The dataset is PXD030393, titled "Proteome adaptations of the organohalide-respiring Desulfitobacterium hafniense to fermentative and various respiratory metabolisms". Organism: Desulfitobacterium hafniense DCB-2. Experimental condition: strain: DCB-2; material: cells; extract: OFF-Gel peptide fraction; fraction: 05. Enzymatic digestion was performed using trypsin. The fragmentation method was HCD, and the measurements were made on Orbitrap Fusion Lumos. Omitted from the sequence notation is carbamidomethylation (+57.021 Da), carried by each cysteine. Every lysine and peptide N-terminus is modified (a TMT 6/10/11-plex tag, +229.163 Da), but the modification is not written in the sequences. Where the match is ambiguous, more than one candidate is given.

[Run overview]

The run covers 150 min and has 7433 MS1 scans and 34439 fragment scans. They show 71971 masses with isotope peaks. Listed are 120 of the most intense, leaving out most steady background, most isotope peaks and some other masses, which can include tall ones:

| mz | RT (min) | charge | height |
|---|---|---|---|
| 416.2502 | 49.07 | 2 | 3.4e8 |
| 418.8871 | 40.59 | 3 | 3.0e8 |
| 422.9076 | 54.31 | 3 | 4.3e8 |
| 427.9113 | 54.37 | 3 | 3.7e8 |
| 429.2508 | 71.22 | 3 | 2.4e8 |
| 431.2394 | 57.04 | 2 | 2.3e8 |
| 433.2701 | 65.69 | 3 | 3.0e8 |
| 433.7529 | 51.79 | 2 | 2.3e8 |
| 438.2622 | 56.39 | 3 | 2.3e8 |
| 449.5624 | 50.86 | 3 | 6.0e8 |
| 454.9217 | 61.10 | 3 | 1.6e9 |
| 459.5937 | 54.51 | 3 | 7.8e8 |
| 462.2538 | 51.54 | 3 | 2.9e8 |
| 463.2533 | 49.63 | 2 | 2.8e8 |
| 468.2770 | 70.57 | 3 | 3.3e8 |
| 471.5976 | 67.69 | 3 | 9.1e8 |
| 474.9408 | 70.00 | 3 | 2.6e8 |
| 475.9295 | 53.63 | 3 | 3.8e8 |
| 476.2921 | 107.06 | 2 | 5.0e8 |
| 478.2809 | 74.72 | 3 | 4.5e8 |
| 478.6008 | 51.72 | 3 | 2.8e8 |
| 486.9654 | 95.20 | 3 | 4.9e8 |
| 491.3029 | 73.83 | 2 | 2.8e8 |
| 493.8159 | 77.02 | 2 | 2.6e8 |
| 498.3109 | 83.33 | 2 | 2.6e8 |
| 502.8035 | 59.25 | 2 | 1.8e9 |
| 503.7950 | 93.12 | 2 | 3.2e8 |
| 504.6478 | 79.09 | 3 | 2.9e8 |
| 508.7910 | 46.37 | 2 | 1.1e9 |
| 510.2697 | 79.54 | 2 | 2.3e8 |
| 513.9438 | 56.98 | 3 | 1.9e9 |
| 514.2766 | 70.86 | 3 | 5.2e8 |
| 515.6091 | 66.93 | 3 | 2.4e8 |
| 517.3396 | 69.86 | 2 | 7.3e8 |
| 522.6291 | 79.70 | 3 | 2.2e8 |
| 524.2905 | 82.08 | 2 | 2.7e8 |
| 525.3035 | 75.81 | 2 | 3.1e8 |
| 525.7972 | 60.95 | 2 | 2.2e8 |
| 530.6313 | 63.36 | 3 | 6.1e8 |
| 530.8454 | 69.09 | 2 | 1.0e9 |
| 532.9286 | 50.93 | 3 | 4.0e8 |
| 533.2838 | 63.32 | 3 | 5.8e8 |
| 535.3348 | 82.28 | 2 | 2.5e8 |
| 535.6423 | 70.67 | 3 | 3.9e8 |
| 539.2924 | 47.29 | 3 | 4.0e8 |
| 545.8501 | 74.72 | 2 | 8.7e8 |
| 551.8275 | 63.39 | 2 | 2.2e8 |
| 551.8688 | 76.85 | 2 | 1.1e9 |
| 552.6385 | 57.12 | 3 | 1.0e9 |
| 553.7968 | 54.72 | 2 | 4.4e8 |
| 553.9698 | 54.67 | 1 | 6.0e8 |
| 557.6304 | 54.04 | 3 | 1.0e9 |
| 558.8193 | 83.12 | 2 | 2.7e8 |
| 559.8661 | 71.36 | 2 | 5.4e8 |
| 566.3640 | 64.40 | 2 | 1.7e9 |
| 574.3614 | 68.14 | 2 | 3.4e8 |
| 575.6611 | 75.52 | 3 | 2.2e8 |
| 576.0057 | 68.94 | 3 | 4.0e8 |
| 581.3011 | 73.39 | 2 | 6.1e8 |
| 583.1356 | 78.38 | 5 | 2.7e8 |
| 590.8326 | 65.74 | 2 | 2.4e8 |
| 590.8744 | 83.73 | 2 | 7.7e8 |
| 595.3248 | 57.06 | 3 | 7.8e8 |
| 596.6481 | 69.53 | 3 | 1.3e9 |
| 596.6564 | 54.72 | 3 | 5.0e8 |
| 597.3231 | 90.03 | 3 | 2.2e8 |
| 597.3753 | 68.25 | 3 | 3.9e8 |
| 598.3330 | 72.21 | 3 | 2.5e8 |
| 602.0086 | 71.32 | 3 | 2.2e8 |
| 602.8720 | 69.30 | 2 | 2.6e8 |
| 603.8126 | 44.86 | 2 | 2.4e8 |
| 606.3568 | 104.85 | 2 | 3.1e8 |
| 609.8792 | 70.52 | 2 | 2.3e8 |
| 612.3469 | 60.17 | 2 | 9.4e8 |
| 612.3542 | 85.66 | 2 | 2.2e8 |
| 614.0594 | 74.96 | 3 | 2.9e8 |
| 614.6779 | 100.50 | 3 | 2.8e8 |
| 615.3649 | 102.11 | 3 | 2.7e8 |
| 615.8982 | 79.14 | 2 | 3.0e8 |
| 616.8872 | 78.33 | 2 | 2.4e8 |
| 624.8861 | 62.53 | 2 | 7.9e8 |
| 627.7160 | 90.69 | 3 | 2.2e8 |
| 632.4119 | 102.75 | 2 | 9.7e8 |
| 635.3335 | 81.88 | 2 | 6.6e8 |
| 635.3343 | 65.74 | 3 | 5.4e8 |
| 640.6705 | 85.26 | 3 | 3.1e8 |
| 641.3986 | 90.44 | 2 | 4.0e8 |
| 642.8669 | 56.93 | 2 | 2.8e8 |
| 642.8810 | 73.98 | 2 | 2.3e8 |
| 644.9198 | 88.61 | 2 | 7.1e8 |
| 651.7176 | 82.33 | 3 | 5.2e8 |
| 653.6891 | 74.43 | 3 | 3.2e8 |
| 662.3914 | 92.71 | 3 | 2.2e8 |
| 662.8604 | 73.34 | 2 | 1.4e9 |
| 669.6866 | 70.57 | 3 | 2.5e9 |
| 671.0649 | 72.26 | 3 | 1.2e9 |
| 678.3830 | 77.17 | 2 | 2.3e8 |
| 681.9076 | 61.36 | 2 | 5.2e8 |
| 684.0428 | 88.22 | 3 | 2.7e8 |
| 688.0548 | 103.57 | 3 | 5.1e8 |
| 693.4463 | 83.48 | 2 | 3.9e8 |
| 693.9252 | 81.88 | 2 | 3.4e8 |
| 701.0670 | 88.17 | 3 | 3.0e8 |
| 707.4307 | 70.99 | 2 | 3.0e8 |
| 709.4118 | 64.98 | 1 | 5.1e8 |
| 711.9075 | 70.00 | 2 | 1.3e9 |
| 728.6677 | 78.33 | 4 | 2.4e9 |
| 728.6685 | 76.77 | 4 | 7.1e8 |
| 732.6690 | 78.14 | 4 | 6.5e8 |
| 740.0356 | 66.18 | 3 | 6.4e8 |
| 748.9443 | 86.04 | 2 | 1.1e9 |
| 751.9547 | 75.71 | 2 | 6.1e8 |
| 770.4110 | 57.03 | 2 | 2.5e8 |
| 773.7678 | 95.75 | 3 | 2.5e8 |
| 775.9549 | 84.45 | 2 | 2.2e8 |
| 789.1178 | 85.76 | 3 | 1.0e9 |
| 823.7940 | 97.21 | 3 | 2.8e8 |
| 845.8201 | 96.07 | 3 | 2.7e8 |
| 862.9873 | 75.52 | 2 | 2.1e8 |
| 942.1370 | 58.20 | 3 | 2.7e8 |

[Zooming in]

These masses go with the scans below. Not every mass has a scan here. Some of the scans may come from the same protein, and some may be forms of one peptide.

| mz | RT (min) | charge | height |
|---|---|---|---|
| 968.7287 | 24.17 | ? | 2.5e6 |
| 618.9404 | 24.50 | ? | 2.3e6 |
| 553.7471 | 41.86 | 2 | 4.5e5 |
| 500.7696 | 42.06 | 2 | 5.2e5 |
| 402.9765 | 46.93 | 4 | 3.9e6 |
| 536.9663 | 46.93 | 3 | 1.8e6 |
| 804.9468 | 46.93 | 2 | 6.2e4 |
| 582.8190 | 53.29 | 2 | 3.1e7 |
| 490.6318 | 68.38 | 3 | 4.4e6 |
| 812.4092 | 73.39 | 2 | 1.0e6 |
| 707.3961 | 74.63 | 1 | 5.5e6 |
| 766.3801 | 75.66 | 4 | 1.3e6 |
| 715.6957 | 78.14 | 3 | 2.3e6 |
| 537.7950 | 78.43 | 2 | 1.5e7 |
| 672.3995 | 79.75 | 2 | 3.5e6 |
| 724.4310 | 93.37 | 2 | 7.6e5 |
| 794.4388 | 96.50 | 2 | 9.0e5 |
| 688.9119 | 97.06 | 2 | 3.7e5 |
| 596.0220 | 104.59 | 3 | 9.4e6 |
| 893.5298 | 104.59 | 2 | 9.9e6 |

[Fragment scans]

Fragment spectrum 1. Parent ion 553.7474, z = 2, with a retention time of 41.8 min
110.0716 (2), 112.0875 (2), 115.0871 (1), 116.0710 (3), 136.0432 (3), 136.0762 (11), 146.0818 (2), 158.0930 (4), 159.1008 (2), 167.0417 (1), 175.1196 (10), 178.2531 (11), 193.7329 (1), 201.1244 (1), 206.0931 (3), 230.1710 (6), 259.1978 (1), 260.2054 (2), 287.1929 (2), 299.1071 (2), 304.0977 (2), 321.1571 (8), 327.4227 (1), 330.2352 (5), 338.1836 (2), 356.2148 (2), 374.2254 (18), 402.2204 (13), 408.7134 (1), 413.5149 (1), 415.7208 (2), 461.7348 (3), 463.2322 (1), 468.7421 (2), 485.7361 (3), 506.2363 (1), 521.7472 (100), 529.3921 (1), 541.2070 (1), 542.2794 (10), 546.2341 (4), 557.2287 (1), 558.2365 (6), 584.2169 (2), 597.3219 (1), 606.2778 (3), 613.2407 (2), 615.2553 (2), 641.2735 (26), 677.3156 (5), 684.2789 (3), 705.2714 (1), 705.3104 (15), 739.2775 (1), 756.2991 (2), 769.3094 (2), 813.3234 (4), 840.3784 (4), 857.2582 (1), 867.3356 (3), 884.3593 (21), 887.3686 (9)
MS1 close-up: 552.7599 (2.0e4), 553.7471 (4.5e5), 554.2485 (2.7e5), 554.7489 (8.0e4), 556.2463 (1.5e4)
Annotation: 175.12 is y1, 338.18 is y2, 558.24 is y4, 705.27 is y5, 287.19 is b1, 402.22 is b2, 606.28 is b4, 769.31 is b5, 158.09 is y1-NH3, 321.16 is y2-NH3, 541.21 is y4-NH3, 641.27 is y5-CH4SO, 756.30 is y6-CH4SO, 542.28 is b4-CH4SO, 705.31 is b5-CH4SO, 259.20 is a1, 374.23 is a2, 521.75 is precursor-CH4SO 2+, 112.09 is Imm-R-NH3, 136.08 is Imm-Y, 230.17 is intact tag
Possible peptides:
1. GDM(ox)GM(diox)YR (0.90)

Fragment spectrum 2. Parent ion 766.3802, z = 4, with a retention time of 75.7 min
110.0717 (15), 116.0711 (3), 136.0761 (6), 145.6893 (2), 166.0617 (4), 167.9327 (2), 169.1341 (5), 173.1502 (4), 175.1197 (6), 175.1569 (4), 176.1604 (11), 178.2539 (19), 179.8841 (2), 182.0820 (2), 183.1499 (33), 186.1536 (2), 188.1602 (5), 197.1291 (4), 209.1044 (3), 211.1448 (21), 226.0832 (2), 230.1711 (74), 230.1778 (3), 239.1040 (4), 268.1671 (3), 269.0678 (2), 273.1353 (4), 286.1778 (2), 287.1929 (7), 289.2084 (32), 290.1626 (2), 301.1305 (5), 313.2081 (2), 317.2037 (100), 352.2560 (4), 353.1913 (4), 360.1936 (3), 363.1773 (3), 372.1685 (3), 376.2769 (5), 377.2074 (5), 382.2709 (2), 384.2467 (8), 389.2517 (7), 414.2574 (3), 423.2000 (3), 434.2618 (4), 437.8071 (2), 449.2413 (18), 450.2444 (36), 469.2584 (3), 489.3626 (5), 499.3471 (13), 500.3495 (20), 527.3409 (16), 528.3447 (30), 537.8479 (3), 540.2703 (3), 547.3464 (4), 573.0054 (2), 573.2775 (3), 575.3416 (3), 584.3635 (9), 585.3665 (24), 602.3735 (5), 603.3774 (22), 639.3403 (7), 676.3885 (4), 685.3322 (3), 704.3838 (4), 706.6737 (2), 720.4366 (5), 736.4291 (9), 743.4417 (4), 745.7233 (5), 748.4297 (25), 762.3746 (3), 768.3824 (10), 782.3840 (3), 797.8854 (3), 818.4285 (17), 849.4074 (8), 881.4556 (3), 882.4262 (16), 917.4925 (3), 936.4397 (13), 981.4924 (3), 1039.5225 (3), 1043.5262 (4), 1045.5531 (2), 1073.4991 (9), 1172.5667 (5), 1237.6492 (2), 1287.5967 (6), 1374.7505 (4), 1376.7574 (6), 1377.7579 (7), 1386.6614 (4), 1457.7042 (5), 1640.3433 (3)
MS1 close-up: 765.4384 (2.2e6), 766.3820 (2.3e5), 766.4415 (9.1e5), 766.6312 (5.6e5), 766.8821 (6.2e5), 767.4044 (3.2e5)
Annotation: 175.12 is y1, 389.25 is y3, 762.37 is y7, 849.41 is y8, 936.44 is y9, 1073.50 is y10, 1172.57 is y11, 1287.60 is y12, 1386.66 is y13, 1457.70 is y14, 797.89 is y15 2+, 377.21 is b1, 540.27 is b2, 639.34 is b3, 768.38 is b4, 882.43 is b5, 981.49 is b6, 575.34 is b3-CH4SO, 704.38 is b4-CH4SO, 818.43 is b5-CH4SO, 917.49 is b6-CH4SO, 1045.55 is b7-CH4SO, 110.07 is Imm-H, 136.08 is Imm-Y, 230.17 is intact tag
Possible peptides:
1. M(ox)YVENVQPVYHAVDVHSSNGSDLTR (0.99)

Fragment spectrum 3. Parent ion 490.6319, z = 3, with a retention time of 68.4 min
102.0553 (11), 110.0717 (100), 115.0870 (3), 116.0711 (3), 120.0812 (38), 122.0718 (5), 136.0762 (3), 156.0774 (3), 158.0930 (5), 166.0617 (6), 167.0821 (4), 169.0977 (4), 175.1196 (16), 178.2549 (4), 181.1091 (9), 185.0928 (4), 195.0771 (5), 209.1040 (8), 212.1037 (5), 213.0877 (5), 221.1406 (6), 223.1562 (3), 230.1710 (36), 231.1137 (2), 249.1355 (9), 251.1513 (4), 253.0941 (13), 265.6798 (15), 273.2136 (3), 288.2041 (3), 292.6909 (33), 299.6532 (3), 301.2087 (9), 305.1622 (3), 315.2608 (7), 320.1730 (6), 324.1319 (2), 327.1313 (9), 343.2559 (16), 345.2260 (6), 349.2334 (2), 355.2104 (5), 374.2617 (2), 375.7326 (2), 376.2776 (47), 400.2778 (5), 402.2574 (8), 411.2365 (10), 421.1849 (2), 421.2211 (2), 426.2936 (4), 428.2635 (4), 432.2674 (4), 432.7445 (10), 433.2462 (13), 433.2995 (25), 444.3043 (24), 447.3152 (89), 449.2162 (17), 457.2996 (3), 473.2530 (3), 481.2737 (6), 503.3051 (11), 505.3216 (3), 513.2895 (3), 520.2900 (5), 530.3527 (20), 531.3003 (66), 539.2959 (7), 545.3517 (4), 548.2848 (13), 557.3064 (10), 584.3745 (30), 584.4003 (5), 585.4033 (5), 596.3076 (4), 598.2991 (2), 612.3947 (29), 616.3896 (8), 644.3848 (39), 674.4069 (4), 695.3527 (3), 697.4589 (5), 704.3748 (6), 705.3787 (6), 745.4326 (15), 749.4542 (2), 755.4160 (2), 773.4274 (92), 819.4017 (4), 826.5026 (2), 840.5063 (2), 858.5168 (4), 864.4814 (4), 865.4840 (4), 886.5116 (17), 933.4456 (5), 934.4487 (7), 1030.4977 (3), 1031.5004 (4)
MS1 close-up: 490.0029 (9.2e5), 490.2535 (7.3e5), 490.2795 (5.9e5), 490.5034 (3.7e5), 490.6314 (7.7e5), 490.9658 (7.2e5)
Annotation: 376.28 is y1, 447.32 is y2, 584.37 is y3, 292.69 is y3 2+, 697.46 is y4, 349.23 is y4 2+, 826.50 is y5, 301.21 is b1, 402.26 is b2, 531.30 is b3, 644.38 is b4, 773.43 is b5, 886.51 is b6, 513.29 is b3-H2O, 755.42 is b5-H2O, 273.21 is a1, 374.26 is a2, 503.31 is a3, 616.39 is a4, 745.43 is a5, 858.52 is a6, 181.11 is internal HA-CO, 209.10 is internal HA, 223.16 is internal IH-CO, 251.15 is internal IH, 102.06 is Imm-E, 110.07 is Imm-H, 230.17 is intact tag
Possible peptides:
1. ATEIEIHAK (0.99)

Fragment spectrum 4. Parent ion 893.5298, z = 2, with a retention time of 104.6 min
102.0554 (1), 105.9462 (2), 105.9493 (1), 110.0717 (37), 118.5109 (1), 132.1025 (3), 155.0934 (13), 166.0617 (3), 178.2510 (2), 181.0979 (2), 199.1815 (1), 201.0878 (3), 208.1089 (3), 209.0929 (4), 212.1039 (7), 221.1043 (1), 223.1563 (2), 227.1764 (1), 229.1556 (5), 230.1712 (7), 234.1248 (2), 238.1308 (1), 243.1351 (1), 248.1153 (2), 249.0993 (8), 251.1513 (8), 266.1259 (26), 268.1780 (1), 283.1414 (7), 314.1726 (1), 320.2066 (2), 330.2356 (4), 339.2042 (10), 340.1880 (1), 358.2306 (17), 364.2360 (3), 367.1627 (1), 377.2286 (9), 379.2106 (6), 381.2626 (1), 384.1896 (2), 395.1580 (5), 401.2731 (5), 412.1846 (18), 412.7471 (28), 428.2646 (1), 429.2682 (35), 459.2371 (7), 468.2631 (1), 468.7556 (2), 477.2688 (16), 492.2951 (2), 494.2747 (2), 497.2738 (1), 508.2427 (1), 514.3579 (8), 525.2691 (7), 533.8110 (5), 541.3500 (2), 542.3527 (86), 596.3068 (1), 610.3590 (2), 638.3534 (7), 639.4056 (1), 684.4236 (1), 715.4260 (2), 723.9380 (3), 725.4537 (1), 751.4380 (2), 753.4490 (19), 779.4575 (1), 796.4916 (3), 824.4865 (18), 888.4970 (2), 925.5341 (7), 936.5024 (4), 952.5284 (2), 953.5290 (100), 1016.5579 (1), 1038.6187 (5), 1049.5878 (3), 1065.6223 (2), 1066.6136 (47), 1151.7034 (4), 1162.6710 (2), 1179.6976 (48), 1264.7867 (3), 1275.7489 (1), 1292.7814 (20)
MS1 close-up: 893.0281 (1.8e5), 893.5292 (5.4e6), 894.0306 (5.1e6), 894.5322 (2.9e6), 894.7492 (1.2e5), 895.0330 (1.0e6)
Annotation: 132.10 is y1, 229.16 is y2, 494.27 is y4, 358.23 is b1, 429.27 is b2, 542.35 is b3, 639.41 is b4, 753.45 is b5, 824.49 is b6, 953.53 is b7, 1066.61 is b8, 1179.70 is b9, 1292.78 is b10, 715.43 is b11 2+, 779.46 is b12 2+, 339.20 is y3-H2O, 340.19 is y3-NH3, 936.50 is b7-NH3, 1049.59 is b8-NH3, 1162.67 is b9-NH3, 1275.75 is b10-NH3, 330.24 is a1, 401.27 is a2, 514.36 is a3, 725.45 is a5, 796.49 is a6, 925.53 is a7, 1038.62 is a8, 1151.70 is a9, 1264.79 is a10, 199.18 is internal IL-CO, 201.09 is internal AE, 212.10 is internal PN, 223.16 is internal IH-CO, 227.18 is internal IL, 238.13 is internal HQ-CO, 243.14 is internal EI, 251.15 is internal IH, 266.13 is internal HQ, 283.14 is internal PNA, 314.17 is internal AEI, 364.24 is internal LIH, 379.21 is internal IHQ, 412.18 is internal PNAE, 492.30 is internal LIHQ, 525.27 is internal PNAEI, 638.35 is internal PNAEIL, 102.06 is Imm-E, 110.07 is Imm-H, 230.17 is intact tag
Possible peptides:
1. QALPNAEILIHQPL (0.99)

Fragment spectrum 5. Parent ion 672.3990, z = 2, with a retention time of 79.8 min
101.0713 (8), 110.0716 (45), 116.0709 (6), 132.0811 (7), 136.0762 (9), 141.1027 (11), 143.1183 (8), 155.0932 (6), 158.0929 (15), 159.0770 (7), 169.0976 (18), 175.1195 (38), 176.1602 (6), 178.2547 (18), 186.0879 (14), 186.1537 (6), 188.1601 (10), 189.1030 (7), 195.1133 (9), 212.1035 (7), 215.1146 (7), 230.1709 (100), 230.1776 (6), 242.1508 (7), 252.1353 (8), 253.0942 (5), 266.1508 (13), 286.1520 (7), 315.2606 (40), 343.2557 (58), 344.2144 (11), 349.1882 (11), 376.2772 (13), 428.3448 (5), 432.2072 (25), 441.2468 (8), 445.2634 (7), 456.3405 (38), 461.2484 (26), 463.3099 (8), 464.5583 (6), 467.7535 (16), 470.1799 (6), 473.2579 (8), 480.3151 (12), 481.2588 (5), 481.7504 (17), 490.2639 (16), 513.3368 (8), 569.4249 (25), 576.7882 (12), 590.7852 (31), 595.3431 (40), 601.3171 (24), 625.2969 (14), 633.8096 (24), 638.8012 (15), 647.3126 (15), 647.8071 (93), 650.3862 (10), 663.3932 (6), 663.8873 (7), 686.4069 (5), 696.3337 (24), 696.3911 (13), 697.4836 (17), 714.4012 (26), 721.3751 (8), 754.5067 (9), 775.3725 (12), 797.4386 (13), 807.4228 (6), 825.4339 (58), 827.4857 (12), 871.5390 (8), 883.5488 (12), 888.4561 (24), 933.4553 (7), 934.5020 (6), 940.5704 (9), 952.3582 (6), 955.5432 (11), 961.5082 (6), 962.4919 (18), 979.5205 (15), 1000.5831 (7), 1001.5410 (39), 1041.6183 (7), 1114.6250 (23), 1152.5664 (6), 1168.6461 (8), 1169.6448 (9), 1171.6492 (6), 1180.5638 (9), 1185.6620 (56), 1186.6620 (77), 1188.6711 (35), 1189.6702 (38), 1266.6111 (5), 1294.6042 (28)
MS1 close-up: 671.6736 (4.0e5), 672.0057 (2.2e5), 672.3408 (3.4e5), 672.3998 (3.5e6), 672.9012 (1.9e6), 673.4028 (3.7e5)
Annotation: 175.12 is y1, 461.25 is y5, 647.31 is y7, 775.37 is y8, 888.46 is y9, 1001.54 is y10, 343.26 is b1, 456.34 is b2, 569.42 is b3, 697.48 is b4, 754.51 is b5, 883.55 is b6, 940.57 is b7, 1041.62 is b8, 158.09 is y1-NH3, 215.11 is y2-NH3, 286.15 is y3-NH3, 315.26 is a1, 428.34 is a2, 663.39 is precursor-H2O 2+, 663.89 is precursor-NH3 2+, 101.07 is Imm-Q, 230.17 is intact tag
Possible peptides:
1. LLLQGEGTAGR (0.99)

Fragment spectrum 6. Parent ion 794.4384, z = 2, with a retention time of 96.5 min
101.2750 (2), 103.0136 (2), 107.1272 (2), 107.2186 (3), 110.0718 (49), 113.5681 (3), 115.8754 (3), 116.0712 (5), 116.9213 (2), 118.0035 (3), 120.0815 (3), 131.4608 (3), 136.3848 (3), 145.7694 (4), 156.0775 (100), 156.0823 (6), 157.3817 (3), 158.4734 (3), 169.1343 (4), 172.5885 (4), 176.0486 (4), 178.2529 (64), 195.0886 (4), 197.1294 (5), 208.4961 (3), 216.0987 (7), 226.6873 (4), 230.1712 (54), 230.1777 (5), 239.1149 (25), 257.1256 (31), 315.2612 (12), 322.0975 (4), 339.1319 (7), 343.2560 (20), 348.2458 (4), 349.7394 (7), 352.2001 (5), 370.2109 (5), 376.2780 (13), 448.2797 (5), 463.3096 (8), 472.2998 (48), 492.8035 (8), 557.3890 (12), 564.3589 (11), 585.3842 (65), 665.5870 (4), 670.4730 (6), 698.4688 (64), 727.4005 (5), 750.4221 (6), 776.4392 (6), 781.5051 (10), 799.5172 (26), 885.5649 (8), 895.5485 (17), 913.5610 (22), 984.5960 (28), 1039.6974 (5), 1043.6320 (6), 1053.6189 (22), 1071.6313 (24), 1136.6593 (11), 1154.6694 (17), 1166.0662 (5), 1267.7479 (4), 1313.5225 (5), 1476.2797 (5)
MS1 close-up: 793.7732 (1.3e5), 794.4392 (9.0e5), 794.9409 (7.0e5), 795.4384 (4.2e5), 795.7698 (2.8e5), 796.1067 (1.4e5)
Annotation: 156.08 is y1, 257.13 is y2, 370.21 is y3, 343.26 is b1, 472.30 is b2, 585.38 is b3, 698.47 is b4, 799.52 is b5, 913.56 is b6, 984.60 is b7, 1071.63 is b8, 239.11 is y2-H2O, 352.20 is y3-H2O, 781.51 is b5-H2O, 895.55 is b6-H2O, 1053.62 is b8-H2O, 1154.67 is b9-CH4SO, 1267.75 is b10-CH4SO, 315.26 is a1, 557.39 is a3, 670.47 is a4, 885.56 is a6, 1043.63 is a8, 216.10 is internal TN, 110.07 is Imm-H, 230.17 is intact tag
Possible peptides:
1. IEIITNASM(ox)LTH (0.99)

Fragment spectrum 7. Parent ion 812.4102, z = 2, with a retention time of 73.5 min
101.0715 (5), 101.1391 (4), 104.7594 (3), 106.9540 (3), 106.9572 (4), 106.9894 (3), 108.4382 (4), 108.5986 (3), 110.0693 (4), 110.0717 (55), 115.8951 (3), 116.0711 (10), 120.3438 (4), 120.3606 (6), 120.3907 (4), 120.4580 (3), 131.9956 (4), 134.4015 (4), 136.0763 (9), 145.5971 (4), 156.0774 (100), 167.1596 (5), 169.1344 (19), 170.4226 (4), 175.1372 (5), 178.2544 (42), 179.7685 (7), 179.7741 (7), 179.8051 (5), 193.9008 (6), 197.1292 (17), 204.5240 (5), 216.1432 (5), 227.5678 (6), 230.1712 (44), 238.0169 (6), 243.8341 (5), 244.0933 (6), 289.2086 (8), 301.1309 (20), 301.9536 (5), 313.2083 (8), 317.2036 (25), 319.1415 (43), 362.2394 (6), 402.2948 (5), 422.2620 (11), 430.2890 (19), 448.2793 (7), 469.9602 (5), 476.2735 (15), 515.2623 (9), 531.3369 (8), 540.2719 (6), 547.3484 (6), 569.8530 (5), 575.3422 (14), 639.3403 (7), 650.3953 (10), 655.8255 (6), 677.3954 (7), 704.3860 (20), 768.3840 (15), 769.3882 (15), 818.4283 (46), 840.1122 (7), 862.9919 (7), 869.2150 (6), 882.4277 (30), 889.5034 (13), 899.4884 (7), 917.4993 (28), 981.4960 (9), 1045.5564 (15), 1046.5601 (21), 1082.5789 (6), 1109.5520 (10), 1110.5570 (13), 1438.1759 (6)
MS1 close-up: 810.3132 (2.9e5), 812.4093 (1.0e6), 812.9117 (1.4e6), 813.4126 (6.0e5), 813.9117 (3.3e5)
Relative to scan 2, this peptide measures about 1438.69 Da lighter. The peaks in common include scan 2's b2, b3, b4, b5 and b6.
Annotation: 156.08 is y1, 319.14 is y2, 515.26 is y4, 540.27 is b2, 639.34 is b3, 768.38 is b4, 882.43 is b5, 981.50 is b6, 1109.55 is b7, 301.13 is y2-H2O, 476.27 is b2-CH4SO, 575.34 is b3-CH4SO, 704.39 is b4-CH4SO, 818.43 is b5-CH4SO, 917.50 is b6-CH4SO, 1045.56 is b7-CH4SO, 101.07 is Imm-Q, 110.07 is Imm-H, 136.08 is Imm-Y, 230.17 is intact tag, 1110.56 is b7 M+1
Possible peptides:
1. M(ox)YVENVQPVYH (0.99)

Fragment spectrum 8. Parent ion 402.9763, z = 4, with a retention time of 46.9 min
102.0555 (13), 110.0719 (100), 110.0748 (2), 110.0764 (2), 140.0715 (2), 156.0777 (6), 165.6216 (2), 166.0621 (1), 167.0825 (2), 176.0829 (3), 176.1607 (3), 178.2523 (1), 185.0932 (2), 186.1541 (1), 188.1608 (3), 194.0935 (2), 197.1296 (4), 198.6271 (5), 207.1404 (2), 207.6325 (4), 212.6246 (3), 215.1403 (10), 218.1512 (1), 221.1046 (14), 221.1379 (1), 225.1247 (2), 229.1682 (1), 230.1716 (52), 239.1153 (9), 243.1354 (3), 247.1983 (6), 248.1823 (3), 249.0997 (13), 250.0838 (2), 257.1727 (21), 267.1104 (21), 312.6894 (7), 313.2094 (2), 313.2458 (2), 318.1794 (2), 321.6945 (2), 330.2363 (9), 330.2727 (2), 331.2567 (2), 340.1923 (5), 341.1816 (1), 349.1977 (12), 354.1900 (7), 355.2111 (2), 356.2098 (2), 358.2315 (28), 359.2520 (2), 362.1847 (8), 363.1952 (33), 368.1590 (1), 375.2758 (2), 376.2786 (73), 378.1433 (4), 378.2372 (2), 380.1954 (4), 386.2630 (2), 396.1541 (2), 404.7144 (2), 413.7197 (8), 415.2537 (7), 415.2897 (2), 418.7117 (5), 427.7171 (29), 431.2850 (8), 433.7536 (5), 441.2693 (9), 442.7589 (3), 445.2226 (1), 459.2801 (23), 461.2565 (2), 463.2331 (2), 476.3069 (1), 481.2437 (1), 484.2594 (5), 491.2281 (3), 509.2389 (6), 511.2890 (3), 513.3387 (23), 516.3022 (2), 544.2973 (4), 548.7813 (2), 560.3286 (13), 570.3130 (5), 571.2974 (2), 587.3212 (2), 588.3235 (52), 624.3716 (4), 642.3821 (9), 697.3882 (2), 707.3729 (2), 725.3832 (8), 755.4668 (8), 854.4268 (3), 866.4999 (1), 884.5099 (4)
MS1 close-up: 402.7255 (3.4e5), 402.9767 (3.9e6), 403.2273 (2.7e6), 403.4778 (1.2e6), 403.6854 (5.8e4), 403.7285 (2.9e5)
Annotation: 376.28 is y1, 513.34 is y2, 257.17 is y2 2+, 642.38 is y3, 321.69 is y3 2+, 755.47 is y4, 378.24 is y4 2+, 884.51 is y5, 442.76 is y5 2+, 511.29 is y6 2+, 358.23 is b1, 459.28 is b2, 588.32 is b3, 725.38 is b4, 363.20 is b4 2+, 854.43 is b5, 427.72 is b5 2+, 484.26 is b6 2+, 548.78 is b7 2+, 359.25 is y1-NH3, 624.37 is y3-H2O, 312.69 is y3-H2O 2+, 866.50 is y5-H2O, 433.75 is y5-H2O 2+, 441.27 is b2-H2O, 570.31 is b3-H2O, 571.30 is b3-NH3, 707.37 is b4-H2O, 354.19 is b4-H2O 2+, 418.71 is b5-H2O 2+, 330.24 is a1, 431.29 is a2, 560.33 is a3, 697.39 is a4, 215.14 is internal EL-CO, 225.12 is internal EL-H2O, 239.12 is internal EH-CO, 243.14 is internal EL, 249.10 is internal EH-H2O, 267.11 is internal EH, 362.18 is internal HEL-H2O, 368.16 is internal TEH, 378.14 is internal EHE-H2O, 380.20 is internal HEL, 396.15 is internal EHE, 509.24 is internal EHEL, 102.06 is Imm-E, 110.07 is Imm-H, 230.17 is intact tag
Possible peptides:
1. QTEHELEHK (0.99)

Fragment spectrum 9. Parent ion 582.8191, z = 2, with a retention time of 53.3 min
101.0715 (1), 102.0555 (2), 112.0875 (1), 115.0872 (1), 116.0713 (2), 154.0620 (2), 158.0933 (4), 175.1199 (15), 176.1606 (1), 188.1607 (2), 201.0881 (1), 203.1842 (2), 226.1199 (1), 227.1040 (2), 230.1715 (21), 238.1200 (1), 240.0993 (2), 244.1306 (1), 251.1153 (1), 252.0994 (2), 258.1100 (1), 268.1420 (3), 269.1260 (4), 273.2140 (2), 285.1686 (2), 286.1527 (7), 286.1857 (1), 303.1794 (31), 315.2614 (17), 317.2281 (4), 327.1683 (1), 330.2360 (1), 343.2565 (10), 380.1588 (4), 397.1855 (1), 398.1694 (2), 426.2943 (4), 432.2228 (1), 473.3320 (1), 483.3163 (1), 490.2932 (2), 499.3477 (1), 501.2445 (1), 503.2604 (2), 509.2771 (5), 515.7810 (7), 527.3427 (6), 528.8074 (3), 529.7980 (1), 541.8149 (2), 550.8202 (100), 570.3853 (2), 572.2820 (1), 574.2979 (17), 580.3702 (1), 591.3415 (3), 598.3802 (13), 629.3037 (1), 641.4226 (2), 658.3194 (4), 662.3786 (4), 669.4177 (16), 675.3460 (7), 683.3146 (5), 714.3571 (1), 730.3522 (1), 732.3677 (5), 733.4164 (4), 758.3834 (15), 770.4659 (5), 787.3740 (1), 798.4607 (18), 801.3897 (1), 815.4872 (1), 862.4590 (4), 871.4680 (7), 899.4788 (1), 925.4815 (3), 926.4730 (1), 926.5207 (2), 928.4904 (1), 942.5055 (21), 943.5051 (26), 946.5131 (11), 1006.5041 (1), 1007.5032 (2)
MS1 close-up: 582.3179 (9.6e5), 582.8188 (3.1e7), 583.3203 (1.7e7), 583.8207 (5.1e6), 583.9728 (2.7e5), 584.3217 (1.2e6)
Annotation: 175.12 is y1, 303.18 is y2, 432.22 is y3, 503.26 is y4, 574.30 is y5, 675.35 is y6, 343.26 is b1, 490.29 is b2, 591.34 is b3, 662.38 is b4, 733.42 is b5, 862.46 is b6, 158.09 is y1-NH3, 285.17 is y2-H2O, 286.15 is y2-NH3, 658.32 is y6-NH3, 758.38 is y7-CH4SO, 426.29 is b2-CH4SO, 527.34 is b3-CH4SO, 598.38 is b4-CH4SO, 669.42 is b5-CH4SO, 798.46 is b6-CH4SO, 926.52 is b7-CH4SO, 315.26 is a1, 550.82 is precursor-CH4SO 2+, 226.12 is internal TAA-H2O, 244.13 is internal TAA, 101.07 is Imm-Q, 102.06 is Imm-E, 112.09 is Imm-R-NH3, 230.17 is intact tag
Possible peptides:
1. LM(ox)TAAEQR (0.99)

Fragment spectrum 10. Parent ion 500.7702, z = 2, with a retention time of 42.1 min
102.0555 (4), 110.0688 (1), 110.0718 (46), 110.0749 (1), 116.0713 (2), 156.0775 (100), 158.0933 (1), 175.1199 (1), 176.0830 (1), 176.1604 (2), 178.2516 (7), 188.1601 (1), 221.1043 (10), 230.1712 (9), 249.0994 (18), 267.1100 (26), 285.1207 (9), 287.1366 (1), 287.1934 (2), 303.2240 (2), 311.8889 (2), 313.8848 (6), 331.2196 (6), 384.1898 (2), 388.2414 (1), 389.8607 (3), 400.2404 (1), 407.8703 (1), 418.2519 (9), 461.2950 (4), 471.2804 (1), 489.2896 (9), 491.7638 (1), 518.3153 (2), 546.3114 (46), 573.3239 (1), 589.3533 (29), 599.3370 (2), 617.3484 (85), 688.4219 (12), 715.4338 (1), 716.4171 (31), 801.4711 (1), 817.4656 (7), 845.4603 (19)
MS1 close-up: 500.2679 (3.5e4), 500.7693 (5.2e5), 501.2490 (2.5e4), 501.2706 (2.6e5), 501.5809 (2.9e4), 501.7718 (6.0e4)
Annotation: 156.08 is y1, 285.12 is y2, 384.19 is y3, 331.22 is b1, 418.25 is b2, 489.29 is b3, 546.31 is b4, 617.35 is b5, 716.42 is b6, 845.46 is b7, 267.11 is y2-H2O, 400.24 is b2-H2O, 471.28 is b3-H2O, 599.34 is b5-H2O, 303.22 is a1, 461.30 is a3, 518.32 is a4, 589.35 is a5, 688.42 is a6, 817.47 is a7, 491.76 is precursor-H2O 2+, 287.14 is internal SAGA, 102.06 is Imm-E, 110.07 is Imm-H, 230.17 is intact tag
Possible peptides:
1. TSAGAVEH (0.99)

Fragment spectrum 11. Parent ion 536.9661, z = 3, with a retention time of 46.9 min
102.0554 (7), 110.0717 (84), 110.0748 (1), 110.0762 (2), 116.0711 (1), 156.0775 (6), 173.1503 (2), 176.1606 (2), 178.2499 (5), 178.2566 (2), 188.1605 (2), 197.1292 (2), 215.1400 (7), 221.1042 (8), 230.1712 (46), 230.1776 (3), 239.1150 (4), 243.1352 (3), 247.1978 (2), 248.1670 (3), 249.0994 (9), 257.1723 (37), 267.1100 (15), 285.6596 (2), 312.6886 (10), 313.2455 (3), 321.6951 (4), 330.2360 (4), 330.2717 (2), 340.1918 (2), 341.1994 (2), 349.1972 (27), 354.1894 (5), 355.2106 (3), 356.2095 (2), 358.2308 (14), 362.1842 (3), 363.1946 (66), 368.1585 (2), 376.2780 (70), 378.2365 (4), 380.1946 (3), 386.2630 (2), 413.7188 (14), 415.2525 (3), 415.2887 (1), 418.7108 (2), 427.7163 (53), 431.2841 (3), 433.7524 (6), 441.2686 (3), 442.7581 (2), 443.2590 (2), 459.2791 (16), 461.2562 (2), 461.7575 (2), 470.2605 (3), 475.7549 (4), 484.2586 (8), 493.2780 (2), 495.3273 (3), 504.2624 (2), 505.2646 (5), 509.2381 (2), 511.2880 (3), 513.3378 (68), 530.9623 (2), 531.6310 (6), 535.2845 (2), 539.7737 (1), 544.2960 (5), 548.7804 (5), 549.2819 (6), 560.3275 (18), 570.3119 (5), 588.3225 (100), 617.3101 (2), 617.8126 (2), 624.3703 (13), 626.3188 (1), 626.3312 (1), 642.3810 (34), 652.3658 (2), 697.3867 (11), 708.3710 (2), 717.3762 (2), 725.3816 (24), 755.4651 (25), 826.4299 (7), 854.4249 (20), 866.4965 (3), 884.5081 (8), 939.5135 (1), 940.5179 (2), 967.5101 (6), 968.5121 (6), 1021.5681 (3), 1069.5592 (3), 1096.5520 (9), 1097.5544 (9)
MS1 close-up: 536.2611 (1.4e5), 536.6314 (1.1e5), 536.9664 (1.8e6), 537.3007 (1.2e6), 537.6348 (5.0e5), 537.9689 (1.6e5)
The same neutral mass as scan 8, at another charge and at about the same time. The peaks in common include that scan's y2 2+, y3, y3 2+, y4, y4 2+, y5, y5 2+ and y6 2+.
Annotation: 376.28 is y1, 513.34 is y2, 257.17 is y2 2+, 642.38 is y3, 321.70 is y3 2+, 755.47 is y4, 378.24 is y4 2+, 884.51 is y5, 442.76 is y5 2+, 1021.57 is y6, 511.29 is y6 2+, 626.33 is y8 2+, 358.23 is b1, 459.28 is b2, 588.32 is b3, 725.38 is b4, 363.19 is b4 2+, 854.42 is b5, 427.72 is b5 2+, 967.51 is b6, 484.26 is b6 2+, 1096.55 is b7, 548.78 is b7 2+, 617.31 is b8 2+, 495.33 is y2-H2O, 624.37 is y3-H2O, 312.69 is y3-H2O 2+, 866.50 is y5-H2O, 433.75 is y5-H2O 2+, 441.27 is b2-H2O, 570.31 is b3-H2O, 354.19 is b4-H2O 2+, 418.71 is b5-H2O 2+, 539.77 is b7-H2O 2+, 330.24 is a1, 431.28 is a2, 560.33 is a3, 697.39 is a4, 826.43 is a5, 939.51 is a6, 530.96 is precursor-H2O 3+, 215.14 is internal EL-CO, 239.12 is internal EH-CO, 243.14 is internal EL, 249.10 is internal EH-H2O, 267.11 is internal EH, 362.18 is internal HEL-H2O, 368.16 is internal TEH, 380.19 is internal HEL, 509.24 is internal EHEL, 102.06 is Imm-E, 110.07 is Imm-H, 230.17 is intact tag, 443.26 is y5 2+ M+1, 549.28 is b7 2+ M+1, 617.81 is b8 2+ M+1, 968.51 is b6 M+1, 1097.55 is b7 M+1
Possible peptides:
1. QTEHELEHK (0.99)

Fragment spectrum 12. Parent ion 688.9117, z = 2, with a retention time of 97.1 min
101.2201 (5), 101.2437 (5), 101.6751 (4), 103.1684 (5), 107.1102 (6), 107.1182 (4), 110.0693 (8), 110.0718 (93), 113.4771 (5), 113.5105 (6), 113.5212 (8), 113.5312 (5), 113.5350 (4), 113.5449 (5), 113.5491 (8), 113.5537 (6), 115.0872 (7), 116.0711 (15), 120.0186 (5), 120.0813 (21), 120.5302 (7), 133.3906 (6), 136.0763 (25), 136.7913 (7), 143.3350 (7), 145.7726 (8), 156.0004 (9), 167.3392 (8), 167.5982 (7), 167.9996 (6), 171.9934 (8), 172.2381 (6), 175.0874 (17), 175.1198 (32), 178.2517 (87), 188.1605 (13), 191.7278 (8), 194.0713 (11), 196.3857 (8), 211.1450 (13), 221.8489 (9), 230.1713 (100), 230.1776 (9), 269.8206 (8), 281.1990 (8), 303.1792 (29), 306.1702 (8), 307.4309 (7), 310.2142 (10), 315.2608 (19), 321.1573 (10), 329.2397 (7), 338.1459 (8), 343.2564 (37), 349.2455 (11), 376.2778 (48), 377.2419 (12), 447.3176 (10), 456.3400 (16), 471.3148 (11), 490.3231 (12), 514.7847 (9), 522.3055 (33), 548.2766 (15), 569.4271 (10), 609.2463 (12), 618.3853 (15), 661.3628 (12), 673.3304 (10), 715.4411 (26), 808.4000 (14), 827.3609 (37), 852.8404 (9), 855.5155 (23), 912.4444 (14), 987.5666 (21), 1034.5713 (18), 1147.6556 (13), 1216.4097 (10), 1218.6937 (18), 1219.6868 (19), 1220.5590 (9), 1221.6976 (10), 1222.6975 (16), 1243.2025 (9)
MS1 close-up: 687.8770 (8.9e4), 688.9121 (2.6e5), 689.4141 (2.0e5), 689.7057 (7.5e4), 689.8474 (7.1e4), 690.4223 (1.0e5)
Annotation: 175.12 is y1, 522.31 is y4, 808.40 is y7, 1034.57 is y9, 343.26 is b1, 456.34 is b2, 569.43 is b3, 855.52 is b6, 321.16 is y2-NH3, 315.26 is a1, 136.08 is Imm-Y, 230.17 is intact tag
Possible peptides:
1. LLLNGDLAYR (0.95)

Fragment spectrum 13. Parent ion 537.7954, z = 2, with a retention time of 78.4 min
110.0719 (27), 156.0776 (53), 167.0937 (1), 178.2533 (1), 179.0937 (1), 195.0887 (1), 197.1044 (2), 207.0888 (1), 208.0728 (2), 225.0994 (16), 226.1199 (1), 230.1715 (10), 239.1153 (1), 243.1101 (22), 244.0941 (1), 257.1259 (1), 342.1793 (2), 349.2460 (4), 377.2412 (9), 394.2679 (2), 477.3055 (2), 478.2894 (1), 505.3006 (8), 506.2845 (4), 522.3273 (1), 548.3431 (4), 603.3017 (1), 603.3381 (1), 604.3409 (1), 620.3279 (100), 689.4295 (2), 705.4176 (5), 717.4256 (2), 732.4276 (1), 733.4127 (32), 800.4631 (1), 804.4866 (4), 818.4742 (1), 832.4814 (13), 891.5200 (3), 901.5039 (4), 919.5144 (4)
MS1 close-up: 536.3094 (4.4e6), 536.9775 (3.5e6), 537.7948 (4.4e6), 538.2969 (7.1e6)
Annotation: 156.08 is y1, 243.11 is y2, 342.18 is y3, 377.24 is b1, 505.30 is b2, 620.33 is b3, 733.41 is b4, 832.48 is b5, 919.51 is b6, 225.10 is y2-H2O, 603.30 is b3-NH3, 901.50 is b6-H2O, 349.25 is a1, 477.31 is a2, 705.42 is a4, 804.49 is a5, 891.52 is a6, 244.09 is internal QD, 110.07 is Imm-H, 230.17 is intact tag
Possible peptides:
1. FQDIVSH (0.99)

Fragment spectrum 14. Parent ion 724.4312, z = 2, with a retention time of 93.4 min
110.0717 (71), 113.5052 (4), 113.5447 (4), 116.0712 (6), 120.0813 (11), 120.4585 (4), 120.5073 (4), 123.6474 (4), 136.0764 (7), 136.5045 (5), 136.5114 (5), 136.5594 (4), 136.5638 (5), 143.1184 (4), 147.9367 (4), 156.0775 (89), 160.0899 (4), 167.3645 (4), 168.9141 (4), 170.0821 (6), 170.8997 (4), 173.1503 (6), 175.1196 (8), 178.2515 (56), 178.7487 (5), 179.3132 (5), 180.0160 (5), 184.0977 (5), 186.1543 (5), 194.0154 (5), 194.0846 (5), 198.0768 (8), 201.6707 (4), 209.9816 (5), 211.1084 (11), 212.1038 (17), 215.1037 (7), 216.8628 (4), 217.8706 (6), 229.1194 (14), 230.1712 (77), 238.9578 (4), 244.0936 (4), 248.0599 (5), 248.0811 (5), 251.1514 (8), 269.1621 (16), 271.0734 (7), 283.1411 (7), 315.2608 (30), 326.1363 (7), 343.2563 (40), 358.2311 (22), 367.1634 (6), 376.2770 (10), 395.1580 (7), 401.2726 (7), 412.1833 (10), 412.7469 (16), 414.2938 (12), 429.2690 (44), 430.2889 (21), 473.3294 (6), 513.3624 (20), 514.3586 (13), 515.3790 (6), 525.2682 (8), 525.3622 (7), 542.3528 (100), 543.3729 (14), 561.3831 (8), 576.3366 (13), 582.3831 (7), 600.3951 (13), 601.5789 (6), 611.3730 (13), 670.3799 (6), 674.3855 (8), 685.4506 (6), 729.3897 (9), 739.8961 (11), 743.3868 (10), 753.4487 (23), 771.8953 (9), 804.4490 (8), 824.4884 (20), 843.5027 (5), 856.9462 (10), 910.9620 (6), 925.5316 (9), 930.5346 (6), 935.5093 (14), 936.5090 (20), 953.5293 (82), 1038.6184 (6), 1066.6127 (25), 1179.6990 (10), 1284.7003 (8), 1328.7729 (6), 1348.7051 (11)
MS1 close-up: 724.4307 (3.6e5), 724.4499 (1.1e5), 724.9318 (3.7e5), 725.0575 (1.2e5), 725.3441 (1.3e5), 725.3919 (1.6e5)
Compared with scan 4, this peptide measures about 338.20 Da lighter. Shared peaks include that scan's b1, b2, b3, b5, b6, b7, b8 and b9. Shifted by that mass: that scan's y4 to 156.08 (y1 here).
Annotation: 156.08 is y1, 269.16 is y2, 358.23 is b1, 429.27 is b2, 542.35 is b3, 753.45 is b5, 824.49 is b6, 953.53 is b7, 1066.61 is b8, 1179.70 is b9, 251.15 is y2-H2O, 936.51 is b7-NH3, 401.27 is a2, 514.36 is a3, 925.53 is a7, 1038.62 is a8, 212.10 is internal PN, 283.14 is internal PNA, 412.18 is internal PNAE, 525.27 is internal PNAEI, 110.07 is Imm-H, 230.17 is intact tag
Possible peptides:
1. QALPNAEILIH (0.99)

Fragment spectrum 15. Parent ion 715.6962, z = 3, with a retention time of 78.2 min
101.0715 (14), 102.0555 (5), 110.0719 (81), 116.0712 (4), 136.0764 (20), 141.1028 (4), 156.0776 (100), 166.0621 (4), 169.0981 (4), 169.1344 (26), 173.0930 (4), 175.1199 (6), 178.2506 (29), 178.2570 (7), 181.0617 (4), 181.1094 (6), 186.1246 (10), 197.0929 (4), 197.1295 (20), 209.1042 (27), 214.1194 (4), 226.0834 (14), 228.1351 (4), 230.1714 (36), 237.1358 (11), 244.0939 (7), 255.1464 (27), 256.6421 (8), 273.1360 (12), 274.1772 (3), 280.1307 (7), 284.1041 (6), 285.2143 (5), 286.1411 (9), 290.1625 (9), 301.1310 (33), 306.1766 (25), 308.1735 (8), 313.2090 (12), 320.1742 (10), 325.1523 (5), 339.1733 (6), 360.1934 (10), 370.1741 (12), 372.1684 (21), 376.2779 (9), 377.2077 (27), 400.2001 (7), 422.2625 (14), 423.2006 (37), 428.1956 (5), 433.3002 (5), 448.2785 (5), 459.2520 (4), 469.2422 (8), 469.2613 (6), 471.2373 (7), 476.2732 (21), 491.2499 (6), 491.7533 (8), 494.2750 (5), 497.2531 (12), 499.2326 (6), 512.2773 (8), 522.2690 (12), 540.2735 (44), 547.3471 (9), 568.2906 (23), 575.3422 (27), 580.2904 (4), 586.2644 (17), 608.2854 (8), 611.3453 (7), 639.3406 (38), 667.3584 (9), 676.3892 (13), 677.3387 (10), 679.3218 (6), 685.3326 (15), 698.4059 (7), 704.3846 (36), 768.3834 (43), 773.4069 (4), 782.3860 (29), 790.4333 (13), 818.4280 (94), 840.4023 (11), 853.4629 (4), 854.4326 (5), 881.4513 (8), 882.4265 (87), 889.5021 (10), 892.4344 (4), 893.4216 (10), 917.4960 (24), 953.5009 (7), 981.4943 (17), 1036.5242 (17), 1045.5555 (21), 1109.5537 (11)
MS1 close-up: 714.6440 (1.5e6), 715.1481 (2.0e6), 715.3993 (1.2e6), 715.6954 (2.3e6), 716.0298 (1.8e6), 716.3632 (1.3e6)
Relative to scan 7, this peptide measures about 521.26 Da heavier. The peaks in common include scan 7's b2, b3, b4, b5, b6, b7 and y1. Shifted by that mass: that scan's y2 to 840.40 (y7 here), y4 to 1036.52 (y9 here).
Annotation: 156.08 is y1, 255.15 is y2, 370.17 is y3, 469.24 is y4, 677.34 is y6, 339.17 is y6 2+, 840.40 is y7, 1036.52 is y9, 377.21 is b1, 540.27 is b2, 639.34 is b3, 768.38 is b4, 882.43 is b5, 981.49 is b6, 1109.55 is b7, 237.14 is y2-H2O, 522.27 is y5-H2O, 476.27 is b2-CH4SO, 575.34 is b3-CH4SO, 704.38 is b4-CH4SO, 818.43 is b5-CH4SO, 917.50 is b6-CH4SO, 1045.56 is b7-CH4SO, 512.28 is a2, 611.35 is a3, 854.43 is a5, 953.50 is a6, 286.14 is internal AVD, 308.17 is internal HAV, 360.19 is internal PVY, 372.17 is internal YHA, 400.20 is internal VYH, 423.20 is internal HAVD, 471.24 is internal VYHA, 497.25 is internal PVYH, 568.29 is internal PVYHA, 667.36 is internal PVYHAV, 101.07 is Imm-Q, 102.06 is Imm-E, 110.07 is Imm-H, 136.08 is Imm-Y, 230.17 is intact tag
Possible peptides:
1. M(ox)YVENVQPVYHAVDVH (0.99)

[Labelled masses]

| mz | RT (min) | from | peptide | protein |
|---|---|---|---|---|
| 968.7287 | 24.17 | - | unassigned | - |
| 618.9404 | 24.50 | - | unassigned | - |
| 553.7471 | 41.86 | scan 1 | GDM(ox)GM(diox)YR | tig1 |
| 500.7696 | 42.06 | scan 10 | TSAGAVEH | RNA methyltransferase, TrmH family, group 3 (B8G1U5) |
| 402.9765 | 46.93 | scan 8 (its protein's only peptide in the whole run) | QTEHELEHK | Uncharacterized protein (B8FZV6) (rests on one peptide) |
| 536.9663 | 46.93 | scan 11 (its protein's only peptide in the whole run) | QTEHELEHK | Uncharacterized protein (B8FZV6) (rests on one peptide) |
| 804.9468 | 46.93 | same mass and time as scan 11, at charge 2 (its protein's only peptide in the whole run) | QTEHELEHK | Uncharacterized protein (B8FZV6) (rests on one peptide) |
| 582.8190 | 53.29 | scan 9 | LM(ox)TAAEQR | tig1 |
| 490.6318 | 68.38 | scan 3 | ATEIEIHAK | clpP2 |
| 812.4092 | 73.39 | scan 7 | M(ox)YVENVQPVYH | Radical SAM domain protein (B8FTT8) |
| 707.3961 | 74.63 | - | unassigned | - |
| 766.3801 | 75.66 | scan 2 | M(ox)YVENVQPVYHAVDVHSSNGSDLTR | Radical SAM domain protein (B8FTT8) |
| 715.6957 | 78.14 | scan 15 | M(ox)YVENVQPVYHAVDVH | Radical SAM domain protein (B8FTT8) |
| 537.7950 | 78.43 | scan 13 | FQDIVSH | RNA methyltransferase, TrmH family, group 3 (B8G1U5) |
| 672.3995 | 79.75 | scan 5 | LLLQGEGTAGR | RNA methyltransferase, TrmH family, group 3 (B8G1U5) |
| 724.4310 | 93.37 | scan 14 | QALPNAEILIH | clpP2 |
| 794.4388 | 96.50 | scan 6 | IEIITNASM(ox)LTH | Radical SAM domain protein (B8FTT8) |
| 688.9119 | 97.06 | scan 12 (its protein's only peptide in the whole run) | LLLNGDLAYR | DUF1694 domain-containing protein (B8FTX5) (rests on one peptide) |
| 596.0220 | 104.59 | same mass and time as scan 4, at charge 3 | QALPNAEILIHQPL | clpP2 |
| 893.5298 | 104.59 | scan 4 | QALPNAEILIHQPL | clpP2 |

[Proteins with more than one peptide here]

- Scans 1 and 9: 2 peptides of Trigger factor 1 (tig1, Q24SJ8). These scans cover residues 275-282 and 404-410 of its 426 residues.
- Scans 2, 6, 7 and 15: 4 peptides of Radical SAM domain protein (Dhaf_4172, B8FTT8). These scans cover residues 114-125 and 209-233 of its 338 residues.
- Scans 3, 4 and 14: 3 peptides of ATP-dependent Clp protease proteolytic subunit 2 (clpP2, Q24S49). These scans cover residues 114-127 and 137-145 of its 202 residues.
- Scans 5, 10 and 13: 3 peptides of RNA methyltransferase, TrmH family, group 3 (Dhaf_0401, B8G1U5). These scans cover residues 25-42 and 142-149 of its 246 residues.